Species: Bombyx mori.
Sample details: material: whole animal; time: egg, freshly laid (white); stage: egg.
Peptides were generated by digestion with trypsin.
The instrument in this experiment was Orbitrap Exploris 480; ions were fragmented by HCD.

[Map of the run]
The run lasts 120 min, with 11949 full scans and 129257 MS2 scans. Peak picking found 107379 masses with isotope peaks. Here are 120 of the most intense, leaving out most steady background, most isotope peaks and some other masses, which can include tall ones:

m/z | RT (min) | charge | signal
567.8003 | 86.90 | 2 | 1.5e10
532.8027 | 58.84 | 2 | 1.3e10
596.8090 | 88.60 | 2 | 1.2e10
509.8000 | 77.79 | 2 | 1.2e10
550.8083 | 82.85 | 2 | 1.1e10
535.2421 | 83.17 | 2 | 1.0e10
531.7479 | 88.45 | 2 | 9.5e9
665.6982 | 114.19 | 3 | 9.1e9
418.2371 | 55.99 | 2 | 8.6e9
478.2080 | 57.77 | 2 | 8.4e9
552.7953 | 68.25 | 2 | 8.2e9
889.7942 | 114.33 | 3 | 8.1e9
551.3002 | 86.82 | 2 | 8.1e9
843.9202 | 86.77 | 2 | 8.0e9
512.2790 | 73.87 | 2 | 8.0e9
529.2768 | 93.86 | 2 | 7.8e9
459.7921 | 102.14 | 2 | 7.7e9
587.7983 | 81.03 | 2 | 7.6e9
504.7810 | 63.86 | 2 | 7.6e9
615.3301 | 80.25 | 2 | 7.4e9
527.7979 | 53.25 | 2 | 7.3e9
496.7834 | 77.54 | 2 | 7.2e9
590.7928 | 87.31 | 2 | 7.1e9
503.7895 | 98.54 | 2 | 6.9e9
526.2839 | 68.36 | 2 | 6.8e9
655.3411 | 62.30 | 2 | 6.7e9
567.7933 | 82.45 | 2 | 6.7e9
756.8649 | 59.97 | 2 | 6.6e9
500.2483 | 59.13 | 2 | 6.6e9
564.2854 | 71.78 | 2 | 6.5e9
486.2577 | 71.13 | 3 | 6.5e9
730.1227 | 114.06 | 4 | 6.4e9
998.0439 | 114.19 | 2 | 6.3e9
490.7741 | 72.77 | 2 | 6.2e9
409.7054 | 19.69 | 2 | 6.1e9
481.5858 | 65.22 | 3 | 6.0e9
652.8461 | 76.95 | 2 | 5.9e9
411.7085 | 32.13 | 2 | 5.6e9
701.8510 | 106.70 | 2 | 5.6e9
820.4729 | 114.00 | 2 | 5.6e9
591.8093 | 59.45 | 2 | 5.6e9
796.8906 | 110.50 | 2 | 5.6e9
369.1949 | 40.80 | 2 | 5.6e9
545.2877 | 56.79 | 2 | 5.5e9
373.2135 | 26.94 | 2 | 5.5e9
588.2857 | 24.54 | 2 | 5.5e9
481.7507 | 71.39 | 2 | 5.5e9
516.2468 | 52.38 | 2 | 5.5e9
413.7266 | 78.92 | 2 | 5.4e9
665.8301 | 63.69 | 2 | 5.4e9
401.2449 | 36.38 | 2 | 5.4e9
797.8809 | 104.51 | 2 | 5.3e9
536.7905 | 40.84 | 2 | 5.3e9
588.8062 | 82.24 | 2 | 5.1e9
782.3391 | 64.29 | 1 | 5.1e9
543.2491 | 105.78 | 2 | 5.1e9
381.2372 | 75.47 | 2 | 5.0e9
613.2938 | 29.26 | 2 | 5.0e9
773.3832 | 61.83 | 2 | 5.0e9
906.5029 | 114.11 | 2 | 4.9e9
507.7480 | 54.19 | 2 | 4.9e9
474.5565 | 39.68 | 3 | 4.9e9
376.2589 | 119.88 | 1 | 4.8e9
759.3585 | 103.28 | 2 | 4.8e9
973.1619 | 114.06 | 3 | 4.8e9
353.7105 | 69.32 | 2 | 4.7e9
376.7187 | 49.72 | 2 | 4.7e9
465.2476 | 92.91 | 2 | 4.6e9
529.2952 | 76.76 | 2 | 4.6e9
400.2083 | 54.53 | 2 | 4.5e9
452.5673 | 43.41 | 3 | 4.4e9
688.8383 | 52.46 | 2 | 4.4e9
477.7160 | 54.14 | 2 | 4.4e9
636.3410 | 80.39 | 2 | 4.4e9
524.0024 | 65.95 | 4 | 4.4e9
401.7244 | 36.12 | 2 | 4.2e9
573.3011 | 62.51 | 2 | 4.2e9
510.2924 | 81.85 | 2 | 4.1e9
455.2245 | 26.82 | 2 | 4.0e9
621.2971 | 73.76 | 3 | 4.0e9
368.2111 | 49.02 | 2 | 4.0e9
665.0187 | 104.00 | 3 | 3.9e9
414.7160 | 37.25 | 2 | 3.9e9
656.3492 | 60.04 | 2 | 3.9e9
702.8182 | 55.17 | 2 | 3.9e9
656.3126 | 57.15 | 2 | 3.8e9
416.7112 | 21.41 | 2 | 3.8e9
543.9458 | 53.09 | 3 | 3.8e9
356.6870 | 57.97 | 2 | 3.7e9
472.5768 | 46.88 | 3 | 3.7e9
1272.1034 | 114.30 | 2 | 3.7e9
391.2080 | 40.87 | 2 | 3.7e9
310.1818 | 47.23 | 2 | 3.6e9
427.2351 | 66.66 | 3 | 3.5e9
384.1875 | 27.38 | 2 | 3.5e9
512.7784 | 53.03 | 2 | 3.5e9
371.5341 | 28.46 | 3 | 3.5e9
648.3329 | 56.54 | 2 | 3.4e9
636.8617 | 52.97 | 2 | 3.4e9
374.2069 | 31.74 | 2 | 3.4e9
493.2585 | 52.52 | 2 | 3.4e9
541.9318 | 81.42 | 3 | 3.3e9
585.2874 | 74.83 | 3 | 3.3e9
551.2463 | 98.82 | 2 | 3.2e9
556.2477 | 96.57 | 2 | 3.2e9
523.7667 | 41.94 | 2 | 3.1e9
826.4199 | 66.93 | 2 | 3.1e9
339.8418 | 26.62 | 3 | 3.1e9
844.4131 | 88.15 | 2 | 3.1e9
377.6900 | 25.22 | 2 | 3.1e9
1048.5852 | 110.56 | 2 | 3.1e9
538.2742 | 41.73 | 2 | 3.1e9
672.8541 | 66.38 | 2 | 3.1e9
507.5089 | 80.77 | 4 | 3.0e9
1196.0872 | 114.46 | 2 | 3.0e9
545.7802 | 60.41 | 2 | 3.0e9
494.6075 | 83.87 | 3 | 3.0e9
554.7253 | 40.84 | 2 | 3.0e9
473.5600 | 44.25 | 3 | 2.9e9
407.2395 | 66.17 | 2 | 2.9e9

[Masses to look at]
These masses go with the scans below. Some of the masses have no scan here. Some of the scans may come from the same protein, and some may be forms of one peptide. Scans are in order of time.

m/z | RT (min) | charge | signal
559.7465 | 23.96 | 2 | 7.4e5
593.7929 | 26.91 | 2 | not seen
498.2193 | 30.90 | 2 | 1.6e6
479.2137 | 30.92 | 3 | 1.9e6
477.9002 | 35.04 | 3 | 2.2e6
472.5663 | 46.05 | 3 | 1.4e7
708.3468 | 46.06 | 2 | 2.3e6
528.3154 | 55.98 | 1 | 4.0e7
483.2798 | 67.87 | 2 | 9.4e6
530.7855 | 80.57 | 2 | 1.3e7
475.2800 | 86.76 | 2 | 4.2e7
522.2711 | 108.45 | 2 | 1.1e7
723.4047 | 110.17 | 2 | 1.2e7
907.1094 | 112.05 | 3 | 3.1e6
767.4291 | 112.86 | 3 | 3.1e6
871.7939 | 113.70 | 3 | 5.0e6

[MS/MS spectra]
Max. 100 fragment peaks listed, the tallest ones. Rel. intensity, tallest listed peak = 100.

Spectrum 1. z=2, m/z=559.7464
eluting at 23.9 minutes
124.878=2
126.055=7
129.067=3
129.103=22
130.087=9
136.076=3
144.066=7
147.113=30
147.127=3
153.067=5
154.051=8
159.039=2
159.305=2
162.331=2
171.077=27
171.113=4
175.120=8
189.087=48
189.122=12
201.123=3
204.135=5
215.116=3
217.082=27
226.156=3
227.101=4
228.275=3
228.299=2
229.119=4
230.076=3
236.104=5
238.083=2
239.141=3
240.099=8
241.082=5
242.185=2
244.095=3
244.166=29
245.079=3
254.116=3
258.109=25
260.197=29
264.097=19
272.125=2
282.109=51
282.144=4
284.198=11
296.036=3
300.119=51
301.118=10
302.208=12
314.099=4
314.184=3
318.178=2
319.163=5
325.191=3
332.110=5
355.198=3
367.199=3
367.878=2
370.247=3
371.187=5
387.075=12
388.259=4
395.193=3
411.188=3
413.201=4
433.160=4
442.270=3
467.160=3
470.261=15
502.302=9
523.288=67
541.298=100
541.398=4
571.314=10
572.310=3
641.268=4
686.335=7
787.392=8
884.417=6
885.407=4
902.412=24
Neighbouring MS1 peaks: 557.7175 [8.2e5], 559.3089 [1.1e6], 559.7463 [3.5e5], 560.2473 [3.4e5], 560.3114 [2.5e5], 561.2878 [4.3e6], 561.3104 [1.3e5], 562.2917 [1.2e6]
What each peak is:
mz,ion
147.113,y1 +K
244.166,y2 +P
470.261,y4 +PE
571.314,y5 +T
686.335,y6 +D
787.392,y7 +T
902.412,y8 +D
217.082,b2 +SE
332.110,b3 +D
433.160,b4 +T
129.103,y1-18
130.087,y1-17
226.156,y2-18
355.198,y3-18
314.099,b3-18
189.087,a2
Peptide: SEDTDTPEPK
Confidence in the match: 0.99

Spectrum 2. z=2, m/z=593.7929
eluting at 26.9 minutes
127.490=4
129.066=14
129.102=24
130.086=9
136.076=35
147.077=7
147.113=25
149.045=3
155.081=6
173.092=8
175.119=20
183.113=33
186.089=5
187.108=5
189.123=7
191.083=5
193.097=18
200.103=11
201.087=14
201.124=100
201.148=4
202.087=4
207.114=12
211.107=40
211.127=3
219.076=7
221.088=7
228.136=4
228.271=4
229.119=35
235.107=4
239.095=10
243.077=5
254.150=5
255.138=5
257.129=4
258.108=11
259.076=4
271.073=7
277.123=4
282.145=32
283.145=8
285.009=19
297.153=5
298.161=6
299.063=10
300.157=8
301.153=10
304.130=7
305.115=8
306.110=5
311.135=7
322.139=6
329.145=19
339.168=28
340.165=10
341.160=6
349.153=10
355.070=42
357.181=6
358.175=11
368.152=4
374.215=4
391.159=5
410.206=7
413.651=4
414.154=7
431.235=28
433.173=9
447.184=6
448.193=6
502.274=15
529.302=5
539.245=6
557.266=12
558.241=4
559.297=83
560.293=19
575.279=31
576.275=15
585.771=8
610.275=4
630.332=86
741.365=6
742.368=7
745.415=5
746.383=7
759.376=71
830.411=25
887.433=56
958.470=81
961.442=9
What each peak is:
mz,ion
175.119,y1 +R
374.215,y4 +GAA
431.235,y5 +G
502.274,y6 +A
559.297,y7 +G
630.332,y8 +A
759.376,y9 +E
830.411,y10 +A
887.433,y11 +G
958.470,y12 +A
229.119,b2 +EV
300.157,b3 +A
357.181,b4 +G
741.365,y9-18
211.107,b2-18
282.145,b3-18
339.168,b4-18
410.206,b5-18
539.245,b6-18
201.124,a2
129.066,int. AG
173.092,int. AE-28
186.089,int. GAG
200.103,int. AGA
201.087,int. AE
228.136,int. VAG
258.108,int. GAE
329.145,int. AGAE
Peptide: EVAGAEAGAGGAAR
Confidence in the match: 0.99

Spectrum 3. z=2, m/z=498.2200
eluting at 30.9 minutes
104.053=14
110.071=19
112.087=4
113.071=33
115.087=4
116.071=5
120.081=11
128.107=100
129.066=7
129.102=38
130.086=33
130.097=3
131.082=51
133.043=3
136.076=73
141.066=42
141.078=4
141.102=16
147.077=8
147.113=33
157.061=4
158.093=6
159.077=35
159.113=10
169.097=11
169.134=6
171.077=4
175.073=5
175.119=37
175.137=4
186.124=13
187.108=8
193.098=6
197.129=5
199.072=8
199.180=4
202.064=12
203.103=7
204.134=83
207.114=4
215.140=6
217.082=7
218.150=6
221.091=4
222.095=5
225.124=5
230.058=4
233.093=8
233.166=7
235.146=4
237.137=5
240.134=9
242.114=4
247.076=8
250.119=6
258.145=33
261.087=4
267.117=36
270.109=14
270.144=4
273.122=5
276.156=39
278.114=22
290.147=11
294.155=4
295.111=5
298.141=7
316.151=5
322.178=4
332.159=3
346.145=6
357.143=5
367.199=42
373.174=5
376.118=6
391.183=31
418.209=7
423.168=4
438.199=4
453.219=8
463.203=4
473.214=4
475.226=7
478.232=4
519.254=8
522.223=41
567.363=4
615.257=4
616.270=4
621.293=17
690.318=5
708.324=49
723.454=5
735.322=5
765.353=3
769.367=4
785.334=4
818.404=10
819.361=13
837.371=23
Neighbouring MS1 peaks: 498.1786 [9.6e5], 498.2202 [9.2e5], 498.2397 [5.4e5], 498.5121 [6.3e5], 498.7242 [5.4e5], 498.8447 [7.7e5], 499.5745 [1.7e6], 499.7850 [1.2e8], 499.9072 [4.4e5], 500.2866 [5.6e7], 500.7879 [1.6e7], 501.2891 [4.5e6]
What each peak is:
mz,ion
147.113,y1 +K
276.156,y2 +E
391.183,y3 +D
522.223,y4 +M
621.293,y5 +V
708.324,y6 +S
837.371,y7 +E
159.077,b2 +GT
129.102,y1-18
130.086,y1-17
258.145,y2-18
373.174,y3-18
690.318,y6-18
819.361,y7-18
141.066,b2-18
270.109,b3-18
357.143,b4-18
131.082,a2
298.141,int. ESV-18
316.151,int. ESV
346.145,int. VMD
376.118,int. MDE
104.053,immonium M
Peptide: GTESVMDEK
Confidence in the match: 0.99

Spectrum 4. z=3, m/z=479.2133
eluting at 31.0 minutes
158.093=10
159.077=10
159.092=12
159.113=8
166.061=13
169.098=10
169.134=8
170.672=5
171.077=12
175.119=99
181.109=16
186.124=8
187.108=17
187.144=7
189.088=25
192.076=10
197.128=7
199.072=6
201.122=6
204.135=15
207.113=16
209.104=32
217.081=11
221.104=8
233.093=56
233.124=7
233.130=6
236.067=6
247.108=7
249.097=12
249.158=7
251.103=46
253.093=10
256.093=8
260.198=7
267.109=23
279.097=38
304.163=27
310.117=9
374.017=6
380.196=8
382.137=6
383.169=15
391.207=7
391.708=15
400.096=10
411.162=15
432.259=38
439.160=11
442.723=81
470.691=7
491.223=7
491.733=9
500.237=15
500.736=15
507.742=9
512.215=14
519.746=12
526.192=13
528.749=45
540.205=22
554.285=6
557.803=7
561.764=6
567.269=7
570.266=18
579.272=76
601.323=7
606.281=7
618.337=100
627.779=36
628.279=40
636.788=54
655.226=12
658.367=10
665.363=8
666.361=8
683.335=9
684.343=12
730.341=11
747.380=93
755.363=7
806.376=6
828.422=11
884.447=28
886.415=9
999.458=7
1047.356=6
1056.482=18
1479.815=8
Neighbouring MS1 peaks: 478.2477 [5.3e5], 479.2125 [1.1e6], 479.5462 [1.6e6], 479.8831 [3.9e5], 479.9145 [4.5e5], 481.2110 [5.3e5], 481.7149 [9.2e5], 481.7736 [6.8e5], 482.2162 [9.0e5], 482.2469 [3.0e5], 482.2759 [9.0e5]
What each peak is:
mz,ion
175.119,y1 +R
304.163,y2 +E
432.259,y3 +K
618.337,y4 +W
747.380,y5 +E
884.447,y6 +H
442.723,y6^2
999.458,y7 +D
500.237,y7^2
1056.482,y8 +G
528.749,y8^2
579.272,y9^2 +T
636.788,y10^2 +D
279.097,b2 +YD
158.093,y1-17
519.746,y8-18^2
570.266,y9-18^2
627.779,y10-18^2
251.103,a2
159.077,int. TG
189.088,int. DT-28
199.072,int. DT-18
217.081,int. DT
249.097,int. HE-18
253.093,int. DH
267.109,int. HE
310.117,int. GDH
382.137,int. DHE
411.162,int. TGDH
439.160,int. GDHE
159.092,immonium W
500.736,y7^2 iso1
628.279,y10-18^2 iso1
Peptide: YDTGDHEWKER
Confidence in the match: 0.99

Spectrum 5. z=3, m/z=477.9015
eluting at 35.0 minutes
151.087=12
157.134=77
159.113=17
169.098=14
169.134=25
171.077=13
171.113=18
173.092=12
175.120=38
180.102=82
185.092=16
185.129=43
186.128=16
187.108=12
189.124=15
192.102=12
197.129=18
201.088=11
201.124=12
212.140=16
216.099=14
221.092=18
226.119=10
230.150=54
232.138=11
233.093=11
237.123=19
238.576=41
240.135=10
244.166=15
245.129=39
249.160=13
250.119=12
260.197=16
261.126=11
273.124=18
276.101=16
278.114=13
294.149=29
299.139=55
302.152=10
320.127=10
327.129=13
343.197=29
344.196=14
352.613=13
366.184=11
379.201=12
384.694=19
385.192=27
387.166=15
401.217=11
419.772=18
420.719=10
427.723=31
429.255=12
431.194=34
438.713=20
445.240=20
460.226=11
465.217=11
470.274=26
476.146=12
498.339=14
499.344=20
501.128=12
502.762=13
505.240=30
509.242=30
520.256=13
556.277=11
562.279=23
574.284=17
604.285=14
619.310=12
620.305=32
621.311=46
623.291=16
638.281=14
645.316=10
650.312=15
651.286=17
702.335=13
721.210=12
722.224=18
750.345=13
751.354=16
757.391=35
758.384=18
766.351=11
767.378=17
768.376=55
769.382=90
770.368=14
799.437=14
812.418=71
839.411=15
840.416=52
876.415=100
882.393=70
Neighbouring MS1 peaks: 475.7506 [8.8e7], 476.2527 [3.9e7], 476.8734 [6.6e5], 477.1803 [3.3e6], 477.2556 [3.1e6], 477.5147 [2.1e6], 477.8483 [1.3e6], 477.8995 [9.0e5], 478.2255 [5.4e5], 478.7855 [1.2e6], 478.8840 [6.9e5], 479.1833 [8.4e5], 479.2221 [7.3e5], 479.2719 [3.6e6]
What each peak is:
mz,ion
260.197,y2 +LK
650.312,y5 +NEM[+15.9949]
876.415,y7 +PE
438.713,y7^2
502.762,y8^2 +K
327.129,b2 +YY
556.277,b4 +TK
812.418,y7-64
299.139,a2
Peptide: YYTKPENEM[+15.9949]LK
Confidence in the match: 0.80

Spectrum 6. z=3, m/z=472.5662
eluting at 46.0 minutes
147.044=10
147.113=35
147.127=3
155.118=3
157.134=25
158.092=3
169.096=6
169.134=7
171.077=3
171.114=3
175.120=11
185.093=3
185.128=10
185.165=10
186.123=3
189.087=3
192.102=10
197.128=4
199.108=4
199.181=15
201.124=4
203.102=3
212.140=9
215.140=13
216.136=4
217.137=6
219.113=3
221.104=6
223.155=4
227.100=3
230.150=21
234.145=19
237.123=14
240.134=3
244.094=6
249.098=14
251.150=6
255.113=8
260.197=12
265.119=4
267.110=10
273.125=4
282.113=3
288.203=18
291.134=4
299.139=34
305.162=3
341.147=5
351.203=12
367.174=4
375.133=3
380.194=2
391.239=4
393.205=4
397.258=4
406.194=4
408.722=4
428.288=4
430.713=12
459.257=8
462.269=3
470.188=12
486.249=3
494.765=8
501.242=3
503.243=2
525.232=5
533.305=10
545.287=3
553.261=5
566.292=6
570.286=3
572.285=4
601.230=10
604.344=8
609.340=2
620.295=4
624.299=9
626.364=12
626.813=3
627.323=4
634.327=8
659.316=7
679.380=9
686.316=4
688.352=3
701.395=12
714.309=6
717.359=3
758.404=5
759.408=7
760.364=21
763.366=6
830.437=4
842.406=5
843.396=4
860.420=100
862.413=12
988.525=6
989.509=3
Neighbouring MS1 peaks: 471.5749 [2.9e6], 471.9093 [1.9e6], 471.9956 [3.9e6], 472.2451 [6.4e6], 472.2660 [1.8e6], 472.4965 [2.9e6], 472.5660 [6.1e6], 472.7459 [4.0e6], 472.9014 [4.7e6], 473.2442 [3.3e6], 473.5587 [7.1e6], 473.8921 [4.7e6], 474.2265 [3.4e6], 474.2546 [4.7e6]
What each peak is:
mz,ion
147.113,y1 +K
260.197,y2 +L
391.239,y3 +M
634.327,y5 +NE
763.366,y6 +E
860.420,y7 +P
430.713,y7^2
988.525,y8 +K
494.765,y8^2
545.287,y9^2 +T
626.813,y10^2 +Y
842.406,y7-18
843.396,y7-17
486.249,y8-17^2
299.139,a2
341.147,int. PEN
375.133,int. NEM
470.188,int. PENE
601.230,int. PENEM
Peptide: YYTKPENEMLK
Confidence in the match: 0.99

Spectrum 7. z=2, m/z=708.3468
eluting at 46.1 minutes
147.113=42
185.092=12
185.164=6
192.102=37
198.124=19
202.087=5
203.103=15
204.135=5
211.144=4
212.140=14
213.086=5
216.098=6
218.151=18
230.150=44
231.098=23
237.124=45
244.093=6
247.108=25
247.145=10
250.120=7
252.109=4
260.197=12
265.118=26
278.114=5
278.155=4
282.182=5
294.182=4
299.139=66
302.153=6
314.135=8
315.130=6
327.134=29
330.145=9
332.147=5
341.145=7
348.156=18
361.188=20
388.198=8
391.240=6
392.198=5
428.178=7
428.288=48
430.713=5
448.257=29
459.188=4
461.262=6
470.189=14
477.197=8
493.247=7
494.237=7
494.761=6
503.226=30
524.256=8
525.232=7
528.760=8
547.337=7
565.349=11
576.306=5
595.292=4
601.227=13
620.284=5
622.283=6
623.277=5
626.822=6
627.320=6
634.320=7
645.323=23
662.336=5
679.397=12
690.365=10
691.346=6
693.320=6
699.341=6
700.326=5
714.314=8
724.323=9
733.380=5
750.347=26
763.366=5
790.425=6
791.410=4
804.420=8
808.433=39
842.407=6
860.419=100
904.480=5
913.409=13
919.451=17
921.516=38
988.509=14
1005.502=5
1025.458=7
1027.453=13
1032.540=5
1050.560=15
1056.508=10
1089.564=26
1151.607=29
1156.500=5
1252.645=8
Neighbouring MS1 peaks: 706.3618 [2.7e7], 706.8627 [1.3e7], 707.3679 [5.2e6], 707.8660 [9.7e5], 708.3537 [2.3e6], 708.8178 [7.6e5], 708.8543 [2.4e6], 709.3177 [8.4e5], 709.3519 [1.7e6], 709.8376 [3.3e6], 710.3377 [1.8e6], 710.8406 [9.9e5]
Same neutral mass as scan 6, at another charge and at about the same time. Shared peaks include that scan's y3, y5, y6, y7, y7^2, y8, y8^2 and y10^2.
What each peak is:
mz,ion
147.113,y1 +K
260.197,y2 +L
391.240,y3 +M
634.320,y5 +NE
763.366,y6 +E
860.419,y7 +P
430.713,y7^2
988.509,y8 +K
494.761,y8^2
1089.564,y9 +T
626.822,y10^2 +Y
327.134,b2 +YY
428.178,b3 +T
1025.458,b8
1156.500,b9 +M
842.407,y7-18
299.139,a2
699.341,p-18^2
341.145,int. PEN
470.189,int. PENE
601.227,int. PENEM
714.314,int. PENEML
627.320,y10^2 iso1
Peptide: YYTKPENEMLK
Confidence in the match: 0.99

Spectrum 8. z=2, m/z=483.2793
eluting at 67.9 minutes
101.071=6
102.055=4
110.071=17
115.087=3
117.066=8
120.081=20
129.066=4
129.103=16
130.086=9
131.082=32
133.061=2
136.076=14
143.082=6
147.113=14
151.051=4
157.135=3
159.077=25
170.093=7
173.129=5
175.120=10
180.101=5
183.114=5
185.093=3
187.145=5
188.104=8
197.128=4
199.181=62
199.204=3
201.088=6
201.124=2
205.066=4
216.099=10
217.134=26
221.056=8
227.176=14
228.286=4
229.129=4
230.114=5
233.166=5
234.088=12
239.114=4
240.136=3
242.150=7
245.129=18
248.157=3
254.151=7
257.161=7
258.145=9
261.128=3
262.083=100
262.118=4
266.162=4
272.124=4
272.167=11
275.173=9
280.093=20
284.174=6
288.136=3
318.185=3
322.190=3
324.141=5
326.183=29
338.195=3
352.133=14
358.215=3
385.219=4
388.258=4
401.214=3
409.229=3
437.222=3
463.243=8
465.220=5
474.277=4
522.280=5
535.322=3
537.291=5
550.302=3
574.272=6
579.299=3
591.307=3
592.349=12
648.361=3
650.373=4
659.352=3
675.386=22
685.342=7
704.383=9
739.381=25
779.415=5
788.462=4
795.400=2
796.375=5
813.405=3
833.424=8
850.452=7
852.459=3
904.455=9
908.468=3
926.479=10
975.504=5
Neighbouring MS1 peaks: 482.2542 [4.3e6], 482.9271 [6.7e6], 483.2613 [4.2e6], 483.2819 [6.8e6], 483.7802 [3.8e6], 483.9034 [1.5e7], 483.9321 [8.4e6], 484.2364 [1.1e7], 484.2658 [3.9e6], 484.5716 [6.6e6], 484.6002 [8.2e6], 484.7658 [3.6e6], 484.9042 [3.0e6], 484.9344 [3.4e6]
What each peak is:
mz,ion
147.113,y1 +K
275.173,y2 +Q
388.258,y3 +I
535.322,y4 +F
592.349,y5 +G
739.381,y6 +M[+15.9949]
852.459,y7 +I
227.176,b2 +LI
129.103,y1-18
130.086,y1-17
257.161,y2-18
258.145,y2-17
675.386,y6-64
199.181,a2
474.277,p-18^2
352.133,int. M[+15.9949]GF
465.220,int. IM[+15.9949]GF
101.071,immonium Q
120.081,immonium F
Peptide: LIM[+15.9949]GFIQK
Confidence in the match: 0.99

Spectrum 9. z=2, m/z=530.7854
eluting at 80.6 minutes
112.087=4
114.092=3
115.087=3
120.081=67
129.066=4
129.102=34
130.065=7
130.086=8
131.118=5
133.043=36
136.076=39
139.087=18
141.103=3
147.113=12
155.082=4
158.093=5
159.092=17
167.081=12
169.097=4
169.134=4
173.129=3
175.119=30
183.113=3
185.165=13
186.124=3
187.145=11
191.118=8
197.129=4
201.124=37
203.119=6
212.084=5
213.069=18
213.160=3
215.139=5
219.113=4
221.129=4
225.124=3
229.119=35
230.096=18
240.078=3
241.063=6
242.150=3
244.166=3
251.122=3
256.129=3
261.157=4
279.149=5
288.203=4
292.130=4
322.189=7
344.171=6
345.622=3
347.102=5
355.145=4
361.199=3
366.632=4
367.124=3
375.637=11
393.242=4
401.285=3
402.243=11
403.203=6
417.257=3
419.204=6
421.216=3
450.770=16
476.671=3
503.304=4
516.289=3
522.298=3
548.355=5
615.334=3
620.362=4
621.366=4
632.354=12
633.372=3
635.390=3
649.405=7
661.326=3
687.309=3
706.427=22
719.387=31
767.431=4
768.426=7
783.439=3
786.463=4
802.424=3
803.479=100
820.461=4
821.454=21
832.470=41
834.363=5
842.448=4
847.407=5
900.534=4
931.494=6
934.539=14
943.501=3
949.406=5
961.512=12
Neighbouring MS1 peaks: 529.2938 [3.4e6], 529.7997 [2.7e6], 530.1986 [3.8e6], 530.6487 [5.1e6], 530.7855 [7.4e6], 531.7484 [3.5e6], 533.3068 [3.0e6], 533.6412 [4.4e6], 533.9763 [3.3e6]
What each peak is:
mz,ion
175.119,y1 +R
288.203,y2 +L
401.285,y3 +L
548.355,y4 +F
649.405,y5 +T
706.427,y6 +G
803.479,y7 +P
402.243,y7^2
900.534,y8 +P
450.770,y8^2
355.145,b3 +C[+57.0215]PP
158.093,y1-17
393.242,y7-18^2
240.078,b2-18
133.043,a1
230.096,a2
256.129,int. PGT
112.087,immonium R-17
120.081,immonium F
Peptide: C[+57.0215]PPGTFLLR
Confidence in the match: 0.99

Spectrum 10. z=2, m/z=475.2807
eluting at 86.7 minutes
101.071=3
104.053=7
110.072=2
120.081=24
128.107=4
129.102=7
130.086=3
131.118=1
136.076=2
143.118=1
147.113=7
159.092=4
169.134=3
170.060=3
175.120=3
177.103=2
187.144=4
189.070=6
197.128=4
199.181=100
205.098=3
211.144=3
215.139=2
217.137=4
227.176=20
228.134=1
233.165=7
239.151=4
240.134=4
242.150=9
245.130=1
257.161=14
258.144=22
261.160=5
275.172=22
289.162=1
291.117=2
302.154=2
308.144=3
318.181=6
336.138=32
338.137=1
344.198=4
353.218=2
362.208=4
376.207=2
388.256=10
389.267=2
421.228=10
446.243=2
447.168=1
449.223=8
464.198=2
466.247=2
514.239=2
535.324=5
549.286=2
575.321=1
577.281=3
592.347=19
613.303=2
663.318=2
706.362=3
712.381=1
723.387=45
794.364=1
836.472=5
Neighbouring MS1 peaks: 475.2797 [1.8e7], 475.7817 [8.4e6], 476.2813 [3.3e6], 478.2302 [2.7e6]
Relative to scan 8, the neutral mass is about 16.00 Da lighter. Shared peaks include that scan's b2, y1, y2, y3, y4 and y5. Moved by the same mass: scan 8's y6 to 723.387, y7 to 836.472.
What each peak is:
mz,ion
147.113,y1 +K
275.172,y2 +Q
388.256,y3 +I
535.324,y4 +F
592.347,y5 +G
723.387,y6 +M
836.472,y7 +I
227.176,b2 +LI
129.102,y1-18
130.086,y1-17
257.161,y2-18
258.144,y2-17
575.321,y5-17
706.362,y6-17
199.181,a2
177.103,int. GF-28
189.070,int. MG
205.098,int. GF
217.137,int. IM-28
233.165,int. FI-28
242.150,int. IQ
245.130,int. IM
261.160,int. FI
302.154,int. IMG
318.181,int. GFI
336.138,int. MGF
446.243,int. GFIQ
449.223,int. IMGF
101.071,immonium Q
104.053,immonium M
120.081,immonium F
Peptide: LIMGFIQK
Confidence in the match: 0.99

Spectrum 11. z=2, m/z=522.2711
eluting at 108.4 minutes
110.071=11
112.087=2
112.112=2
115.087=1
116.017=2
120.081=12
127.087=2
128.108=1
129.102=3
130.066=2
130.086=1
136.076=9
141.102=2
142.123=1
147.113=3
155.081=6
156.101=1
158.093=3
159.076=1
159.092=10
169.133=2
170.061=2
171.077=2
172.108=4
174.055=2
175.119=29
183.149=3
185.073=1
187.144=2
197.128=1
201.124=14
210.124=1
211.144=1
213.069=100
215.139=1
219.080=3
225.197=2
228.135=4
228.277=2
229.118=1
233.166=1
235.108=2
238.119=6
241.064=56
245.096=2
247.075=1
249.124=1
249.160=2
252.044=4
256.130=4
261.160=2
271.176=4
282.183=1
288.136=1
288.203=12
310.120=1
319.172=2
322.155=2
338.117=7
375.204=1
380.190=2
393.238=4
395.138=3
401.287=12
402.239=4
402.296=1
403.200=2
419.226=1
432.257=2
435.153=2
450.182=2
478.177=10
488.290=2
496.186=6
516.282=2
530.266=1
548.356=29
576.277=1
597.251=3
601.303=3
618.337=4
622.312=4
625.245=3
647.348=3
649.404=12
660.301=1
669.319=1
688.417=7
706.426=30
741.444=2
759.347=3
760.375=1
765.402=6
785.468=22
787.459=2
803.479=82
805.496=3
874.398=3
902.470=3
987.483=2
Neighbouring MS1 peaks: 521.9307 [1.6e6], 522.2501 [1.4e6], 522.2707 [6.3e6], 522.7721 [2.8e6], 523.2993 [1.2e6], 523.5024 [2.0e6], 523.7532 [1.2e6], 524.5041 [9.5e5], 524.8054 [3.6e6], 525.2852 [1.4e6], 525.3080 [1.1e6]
Compared with scan 9, the neutral mass is about 17.03 Da lighter. Recurring here: scan 9's y1, y2, y3, y4, y5, y6, y7 and y7^2. Moved by the same mass: scan 9's b3 to 338.117.
What each peak is:
mz,ion
175.119,y1 +R
288.203,y2 +L
401.287,y3 +L
548.356,y4 +F
649.404,y5 +T
706.426,y6 +G
803.479,y7 +P
402.239,y7^2
241.064,b2 +C[+39.9949]P
338.117,b3 +P
395.138,b4 +G
496.186,b5 +T
158.093,y1-17
271.176,y2-17
688.417,y6-18
785.468,y7-18
393.238,y7-18^2
478.177,b5-18
625.245,b6-18
116.017,a1
213.069,a2
310.120,a3
127.087,int. PG-28
155.081,int. PG
159.076,int. GT
233.166,int. FL-28
238.119,int. PGT-18
249.124,int. TF
256.130,int. PGT
261.160,int. FL
403.200,int. PGTF
419.226,int. GTFL
516.282,int. PGTFL
112.087,immonium R-17
120.081,immonium F
Peptide: C[+39.9949]PPGTFLLR
Confidence in the match: 0.75

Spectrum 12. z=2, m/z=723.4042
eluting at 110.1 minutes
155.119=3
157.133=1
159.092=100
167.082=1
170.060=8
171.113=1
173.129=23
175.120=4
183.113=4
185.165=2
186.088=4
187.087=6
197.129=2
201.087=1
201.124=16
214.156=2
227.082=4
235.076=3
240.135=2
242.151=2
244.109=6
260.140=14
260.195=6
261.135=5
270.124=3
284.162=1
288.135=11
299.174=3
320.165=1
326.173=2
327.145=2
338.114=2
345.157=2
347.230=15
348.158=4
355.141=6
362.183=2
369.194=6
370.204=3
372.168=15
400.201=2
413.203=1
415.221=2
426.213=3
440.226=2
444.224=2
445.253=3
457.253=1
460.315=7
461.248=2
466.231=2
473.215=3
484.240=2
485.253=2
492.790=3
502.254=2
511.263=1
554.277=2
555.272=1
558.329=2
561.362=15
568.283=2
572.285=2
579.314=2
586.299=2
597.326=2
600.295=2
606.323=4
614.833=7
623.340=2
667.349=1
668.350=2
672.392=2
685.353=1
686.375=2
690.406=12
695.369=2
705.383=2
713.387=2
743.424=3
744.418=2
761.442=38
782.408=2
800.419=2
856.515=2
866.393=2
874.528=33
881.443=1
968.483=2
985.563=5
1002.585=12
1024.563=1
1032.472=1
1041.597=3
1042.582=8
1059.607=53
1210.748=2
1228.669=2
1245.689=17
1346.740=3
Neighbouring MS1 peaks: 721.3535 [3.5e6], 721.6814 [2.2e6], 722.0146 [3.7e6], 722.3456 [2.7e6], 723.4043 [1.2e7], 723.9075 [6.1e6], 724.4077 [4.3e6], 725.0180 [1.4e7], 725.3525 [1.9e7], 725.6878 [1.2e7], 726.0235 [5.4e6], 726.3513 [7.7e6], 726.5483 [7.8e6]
What each peak is:
mz,ion
260.195,y2 +LK
347.230,y3 +S
460.315,y4 +L
561.362,y5 +T
690.406,y6 +E
761.442,y7 +A
874.528,y8 +L
1002.585,y9 +Q
1059.607,y10 +G
1245.689,y11 +W
623.340,y11^2
1346.740,y12 +T
201.124,b2 +VT
444.224,b4 +WG
572.285,b5 +Q
672.392,y6-18
743.424,y7-18
744.418,y7-17
856.515,y8-18
985.563,y9-17
492.790,y9-18^2
1041.597,y10-18
1042.582,y10-17
1228.669,y11-17
614.833,y11-17^2
183.113,b2-18
369.194,b3-18
426.213,b4-18
554.277,b5-18
667.349,b6-18
968.483,b9-18
173.129,a2
186.088,int. GQ
201.087,int. AE
214.156,int. QL-28
242.151,int. QL
244.109,int. WG
260.140,int. TW-28
270.124,int. TW-18
288.135,int. TW
299.174,int. GQL
327.145,int. TWG-18
345.157,int. TWG
372.168,int. WGQ
415.221,int. LAET
473.215,int. TWGQ
485.253,int. WGQL
159.092,immonium W
Peptide: VTWGQLAETLSLK
Confidence in the match: 0.99

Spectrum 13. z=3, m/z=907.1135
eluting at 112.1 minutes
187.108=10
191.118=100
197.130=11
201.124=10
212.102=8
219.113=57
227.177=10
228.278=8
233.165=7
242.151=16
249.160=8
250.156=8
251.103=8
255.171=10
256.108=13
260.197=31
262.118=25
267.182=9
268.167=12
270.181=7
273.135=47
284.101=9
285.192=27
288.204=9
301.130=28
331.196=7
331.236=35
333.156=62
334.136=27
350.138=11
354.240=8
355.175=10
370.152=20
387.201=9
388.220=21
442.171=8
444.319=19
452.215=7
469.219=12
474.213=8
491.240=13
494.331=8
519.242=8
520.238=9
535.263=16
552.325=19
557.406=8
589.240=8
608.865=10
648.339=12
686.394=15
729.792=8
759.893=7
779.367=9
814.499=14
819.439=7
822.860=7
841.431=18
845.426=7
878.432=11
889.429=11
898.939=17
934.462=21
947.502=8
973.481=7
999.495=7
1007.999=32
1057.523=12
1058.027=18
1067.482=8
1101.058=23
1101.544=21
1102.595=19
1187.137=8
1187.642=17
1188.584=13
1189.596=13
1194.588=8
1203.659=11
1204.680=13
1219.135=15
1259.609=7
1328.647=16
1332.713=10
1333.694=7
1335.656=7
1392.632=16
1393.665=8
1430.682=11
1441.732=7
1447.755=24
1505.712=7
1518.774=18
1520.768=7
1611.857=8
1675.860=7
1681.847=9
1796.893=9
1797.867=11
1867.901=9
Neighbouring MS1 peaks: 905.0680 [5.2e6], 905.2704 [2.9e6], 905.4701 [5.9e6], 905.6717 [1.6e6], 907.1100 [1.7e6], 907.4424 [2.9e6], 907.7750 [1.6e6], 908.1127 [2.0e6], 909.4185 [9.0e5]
What each peak is:
mz,ion
260.197,y2 +IK
331.236,y3 +A
444.319,y4 +L
557.406,y5 +L
814.499,y7 +QE
1203.659,y10 +TC[+57.0215]K
1332.713,y11 +E
1447.755,y12 +D
1518.774,y13 +A
759.893,y13^2
1681.847,y14 +Y
841.431,y14^2
1796.893,y15 +D
898.939,y15^2
1867.901,y16 +A
934.462,y16^2
1007.999,y17^2 +F
1057.523,y18^2 +V
1101.058,y19^2 +S
219.113,b2 +AF
333.156,b3 +N
519.242,b4 +W
999.495,y17-17^2
589.240,b5-17
191.118,a2
491.240,a4
350.138,int. ADY
1058.027,y18^2 iso1
Peptide: AFNWSVFADYADETC[+57.0215]KQELLAIK
Confidence in the match: 0.90

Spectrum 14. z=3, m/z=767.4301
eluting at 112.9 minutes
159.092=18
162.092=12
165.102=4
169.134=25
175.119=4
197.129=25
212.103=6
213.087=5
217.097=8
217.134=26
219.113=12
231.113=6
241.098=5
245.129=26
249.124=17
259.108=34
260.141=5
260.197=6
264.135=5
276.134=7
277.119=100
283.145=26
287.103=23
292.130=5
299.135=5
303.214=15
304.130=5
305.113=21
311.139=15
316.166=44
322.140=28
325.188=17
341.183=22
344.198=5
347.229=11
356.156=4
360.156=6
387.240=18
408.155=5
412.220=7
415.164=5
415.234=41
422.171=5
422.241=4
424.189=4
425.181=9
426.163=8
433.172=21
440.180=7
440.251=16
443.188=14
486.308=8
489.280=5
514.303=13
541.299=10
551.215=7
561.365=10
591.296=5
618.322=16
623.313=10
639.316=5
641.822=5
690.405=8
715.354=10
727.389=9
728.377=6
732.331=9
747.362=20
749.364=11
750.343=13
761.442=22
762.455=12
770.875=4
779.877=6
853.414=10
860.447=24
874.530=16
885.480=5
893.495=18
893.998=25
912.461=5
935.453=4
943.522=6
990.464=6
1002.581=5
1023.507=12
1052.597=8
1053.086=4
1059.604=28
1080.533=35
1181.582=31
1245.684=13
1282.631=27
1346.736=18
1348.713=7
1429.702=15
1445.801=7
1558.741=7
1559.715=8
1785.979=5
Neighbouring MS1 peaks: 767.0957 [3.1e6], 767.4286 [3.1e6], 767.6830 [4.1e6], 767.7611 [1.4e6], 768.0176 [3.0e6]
What each peak is:
mz,ion
260.197,y2 +LK
347.229,y3 +S
561.365,y5 +TL
690.405,y6 +E
761.442,y7 +A
874.530,y8 +L
1002.581,y9 +Q
1059.604,y10 +G
1245.684,y11 +W
1346.736,y12 +T
1445.801,y13 +V
1785.979,y16 +PDK
893.495,y16^2
197.129,b2 +VP
344.198,b3 +F
415.234,b4 +A
514.303,b5 +V
169.134,a2
387.240,a4
486.308,a5
316.166,int. PFA
341.183,int. PDK
440.251,int. VPDK
541.299,int. PDKVT
159.092,immonium W
893.998,y16^2 iso1
Peptide: VPFAVPDKVTWGQLAETLSLK picked at isotope +1
Confidence in the match: 0.99

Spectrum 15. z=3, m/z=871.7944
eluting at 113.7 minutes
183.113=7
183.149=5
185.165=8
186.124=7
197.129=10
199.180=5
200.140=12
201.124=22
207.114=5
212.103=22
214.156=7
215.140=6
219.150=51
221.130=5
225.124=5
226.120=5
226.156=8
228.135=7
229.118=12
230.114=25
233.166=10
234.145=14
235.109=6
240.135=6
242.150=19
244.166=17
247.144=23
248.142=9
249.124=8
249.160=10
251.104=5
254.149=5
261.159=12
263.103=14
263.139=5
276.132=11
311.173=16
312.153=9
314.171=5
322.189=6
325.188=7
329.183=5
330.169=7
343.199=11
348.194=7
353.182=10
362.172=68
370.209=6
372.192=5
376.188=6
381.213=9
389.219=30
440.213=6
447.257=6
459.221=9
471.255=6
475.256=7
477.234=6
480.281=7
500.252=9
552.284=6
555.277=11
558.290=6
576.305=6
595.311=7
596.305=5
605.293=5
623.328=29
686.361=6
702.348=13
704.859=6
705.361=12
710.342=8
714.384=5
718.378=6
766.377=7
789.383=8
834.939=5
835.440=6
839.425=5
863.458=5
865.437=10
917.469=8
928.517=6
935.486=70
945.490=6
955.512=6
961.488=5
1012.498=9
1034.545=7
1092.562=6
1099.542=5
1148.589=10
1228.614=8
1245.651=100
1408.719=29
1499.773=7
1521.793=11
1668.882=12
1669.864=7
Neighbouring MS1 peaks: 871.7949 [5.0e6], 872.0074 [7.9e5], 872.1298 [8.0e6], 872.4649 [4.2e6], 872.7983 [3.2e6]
What each peak is:
mz,ion
234.145,y2 +SK
381.213,y3 +F
480.281,y4 +V
595.311,y5 +D
710.342,y6 +D
935.486,y8 +PK
1034.545,y9 +V
1148.589,y10 +N
1245.651,y11 +P
623.328,y11^2
1408.719,y12 +Y
704.859,y12^2
1521.793,y13 +L
1668.882,y14 +F
834.939,y14^2
955.512,y16^2 +LQ
247.144,b2 +VF
362.172,b3 +D
475.256,b4 +L
576.305,b5 +T
1092.562,b9
917.469,y8-18
1228.614,y11-17
558.290,b5-18
686.361,b6-18
219.150,a2
447.257,a4
197.129,int. VP
201.124,int. DL-28
207.114,int. FS-28
212.103,int. PN
214.156,int. QL-28
215.140,int. LT
226.156,int. PK
229.118,int. DL
230.114,int. TQ
233.166,int. FL-28
235.109,int. FS
242.150,int. QL
248.142,int. QF-28
261.159,int. FL
263.103,int. FD
276.132,int. QF
311.173,int. PNV
312.153,int. DLT-18
325.188,int. LTQ-18
330.169,int. DLT
343.199,int. LTQ
370.209,int. QLQ
376.188,int. FDL
389.219,int. LQF
471.255,int. TQLQ
477.234,int. FDLT
552.284,int. QFLY
555.277,int. PKDDV
702.348,int. PKDDVF
835.440,y14^2 iso1
Peptide: VFDLTQLQFLYPNVPKDDVFSK
Confidence in the match: 0.99

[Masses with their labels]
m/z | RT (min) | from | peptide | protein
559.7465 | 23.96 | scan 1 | SEDTDTPEPK | Ran-specific GTPase-activating protein (Q1HQ76)
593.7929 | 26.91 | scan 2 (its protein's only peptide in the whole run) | EVAGAEAGAGGAAR | Zinc transporter 2-like (A0A8R2QRB3) (rests on one peptide)
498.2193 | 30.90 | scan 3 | GTESVMDEK | Signal transducer and activator of transcription (A0A8R2QX78)
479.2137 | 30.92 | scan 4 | YDTGDHEWKER | Ran-specific GTPase-activating protein (Q1HQ76)
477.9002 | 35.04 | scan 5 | YYTKPENEM[+15.9949]LK (uncertain) | Signal transducer and activator of transcription (A0A8R2QX78), if the peptide is right
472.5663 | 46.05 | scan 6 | YYTKPENEMLK | Signal transducer and activator of transcription (A0A8R2QX78)
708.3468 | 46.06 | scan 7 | YYTKPENEMLK | Signal transducer and activator of transcription (A0A8R2QX78)
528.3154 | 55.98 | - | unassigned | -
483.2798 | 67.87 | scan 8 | LIM[+15.9949]GFIQK | Signal transducer and activator of transcription (A0A8R2QX78)
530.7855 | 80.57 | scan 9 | C[+57.0215]PPGTFLLR | Signal transducer and activator of transcription (A0A8R2QX78)
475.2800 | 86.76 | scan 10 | LIMGFIQK | Signal transducer and activator of transcription (A0A8R2QX78)
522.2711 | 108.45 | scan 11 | C[+39.9949]PPGTFLLR (uncertain) | Signal transducer and activator of transcription (A0A8R2QX78), if the peptide is right
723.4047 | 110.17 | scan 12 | VTWGQLAETLSLK | Signal transducer and activator of transcription (A0A8R2QX78)
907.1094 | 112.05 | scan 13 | AFNWSVFADYADETC[+57.0215]KQELLAIK | Ran-specific GTPase-activating protein (Q1HQ76)
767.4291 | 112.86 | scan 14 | VPFAVPDKVTWGQLAETLSLK picked at isotope +1 | Signal transducer and activator of transcription (A0A8R2QX78)
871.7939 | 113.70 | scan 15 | VFDLTQLQFLYPNVPKDDVFSK | Signal transducer and activator of transcription (A0A8R2QX78)

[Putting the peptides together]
- Scans 1, 4 and 13: 3 peptides of Ran-specific GTPase-activating protein (732903, Q1HQ76). These scans cover residues 60-70, 119-141 and 184-193 of its 230 residues.
- Scans 3, 6, 7, 8, 9, 10, 12, 14 and 15: 7 peptides of Signal transducer and activator of transcription (100302627, A0A8R2QX78). These scans cover residues 431-439, 494-514, 592-599, 609-617 and 657-689 of its 770 residues. Scans 5 and 11 may belong here too.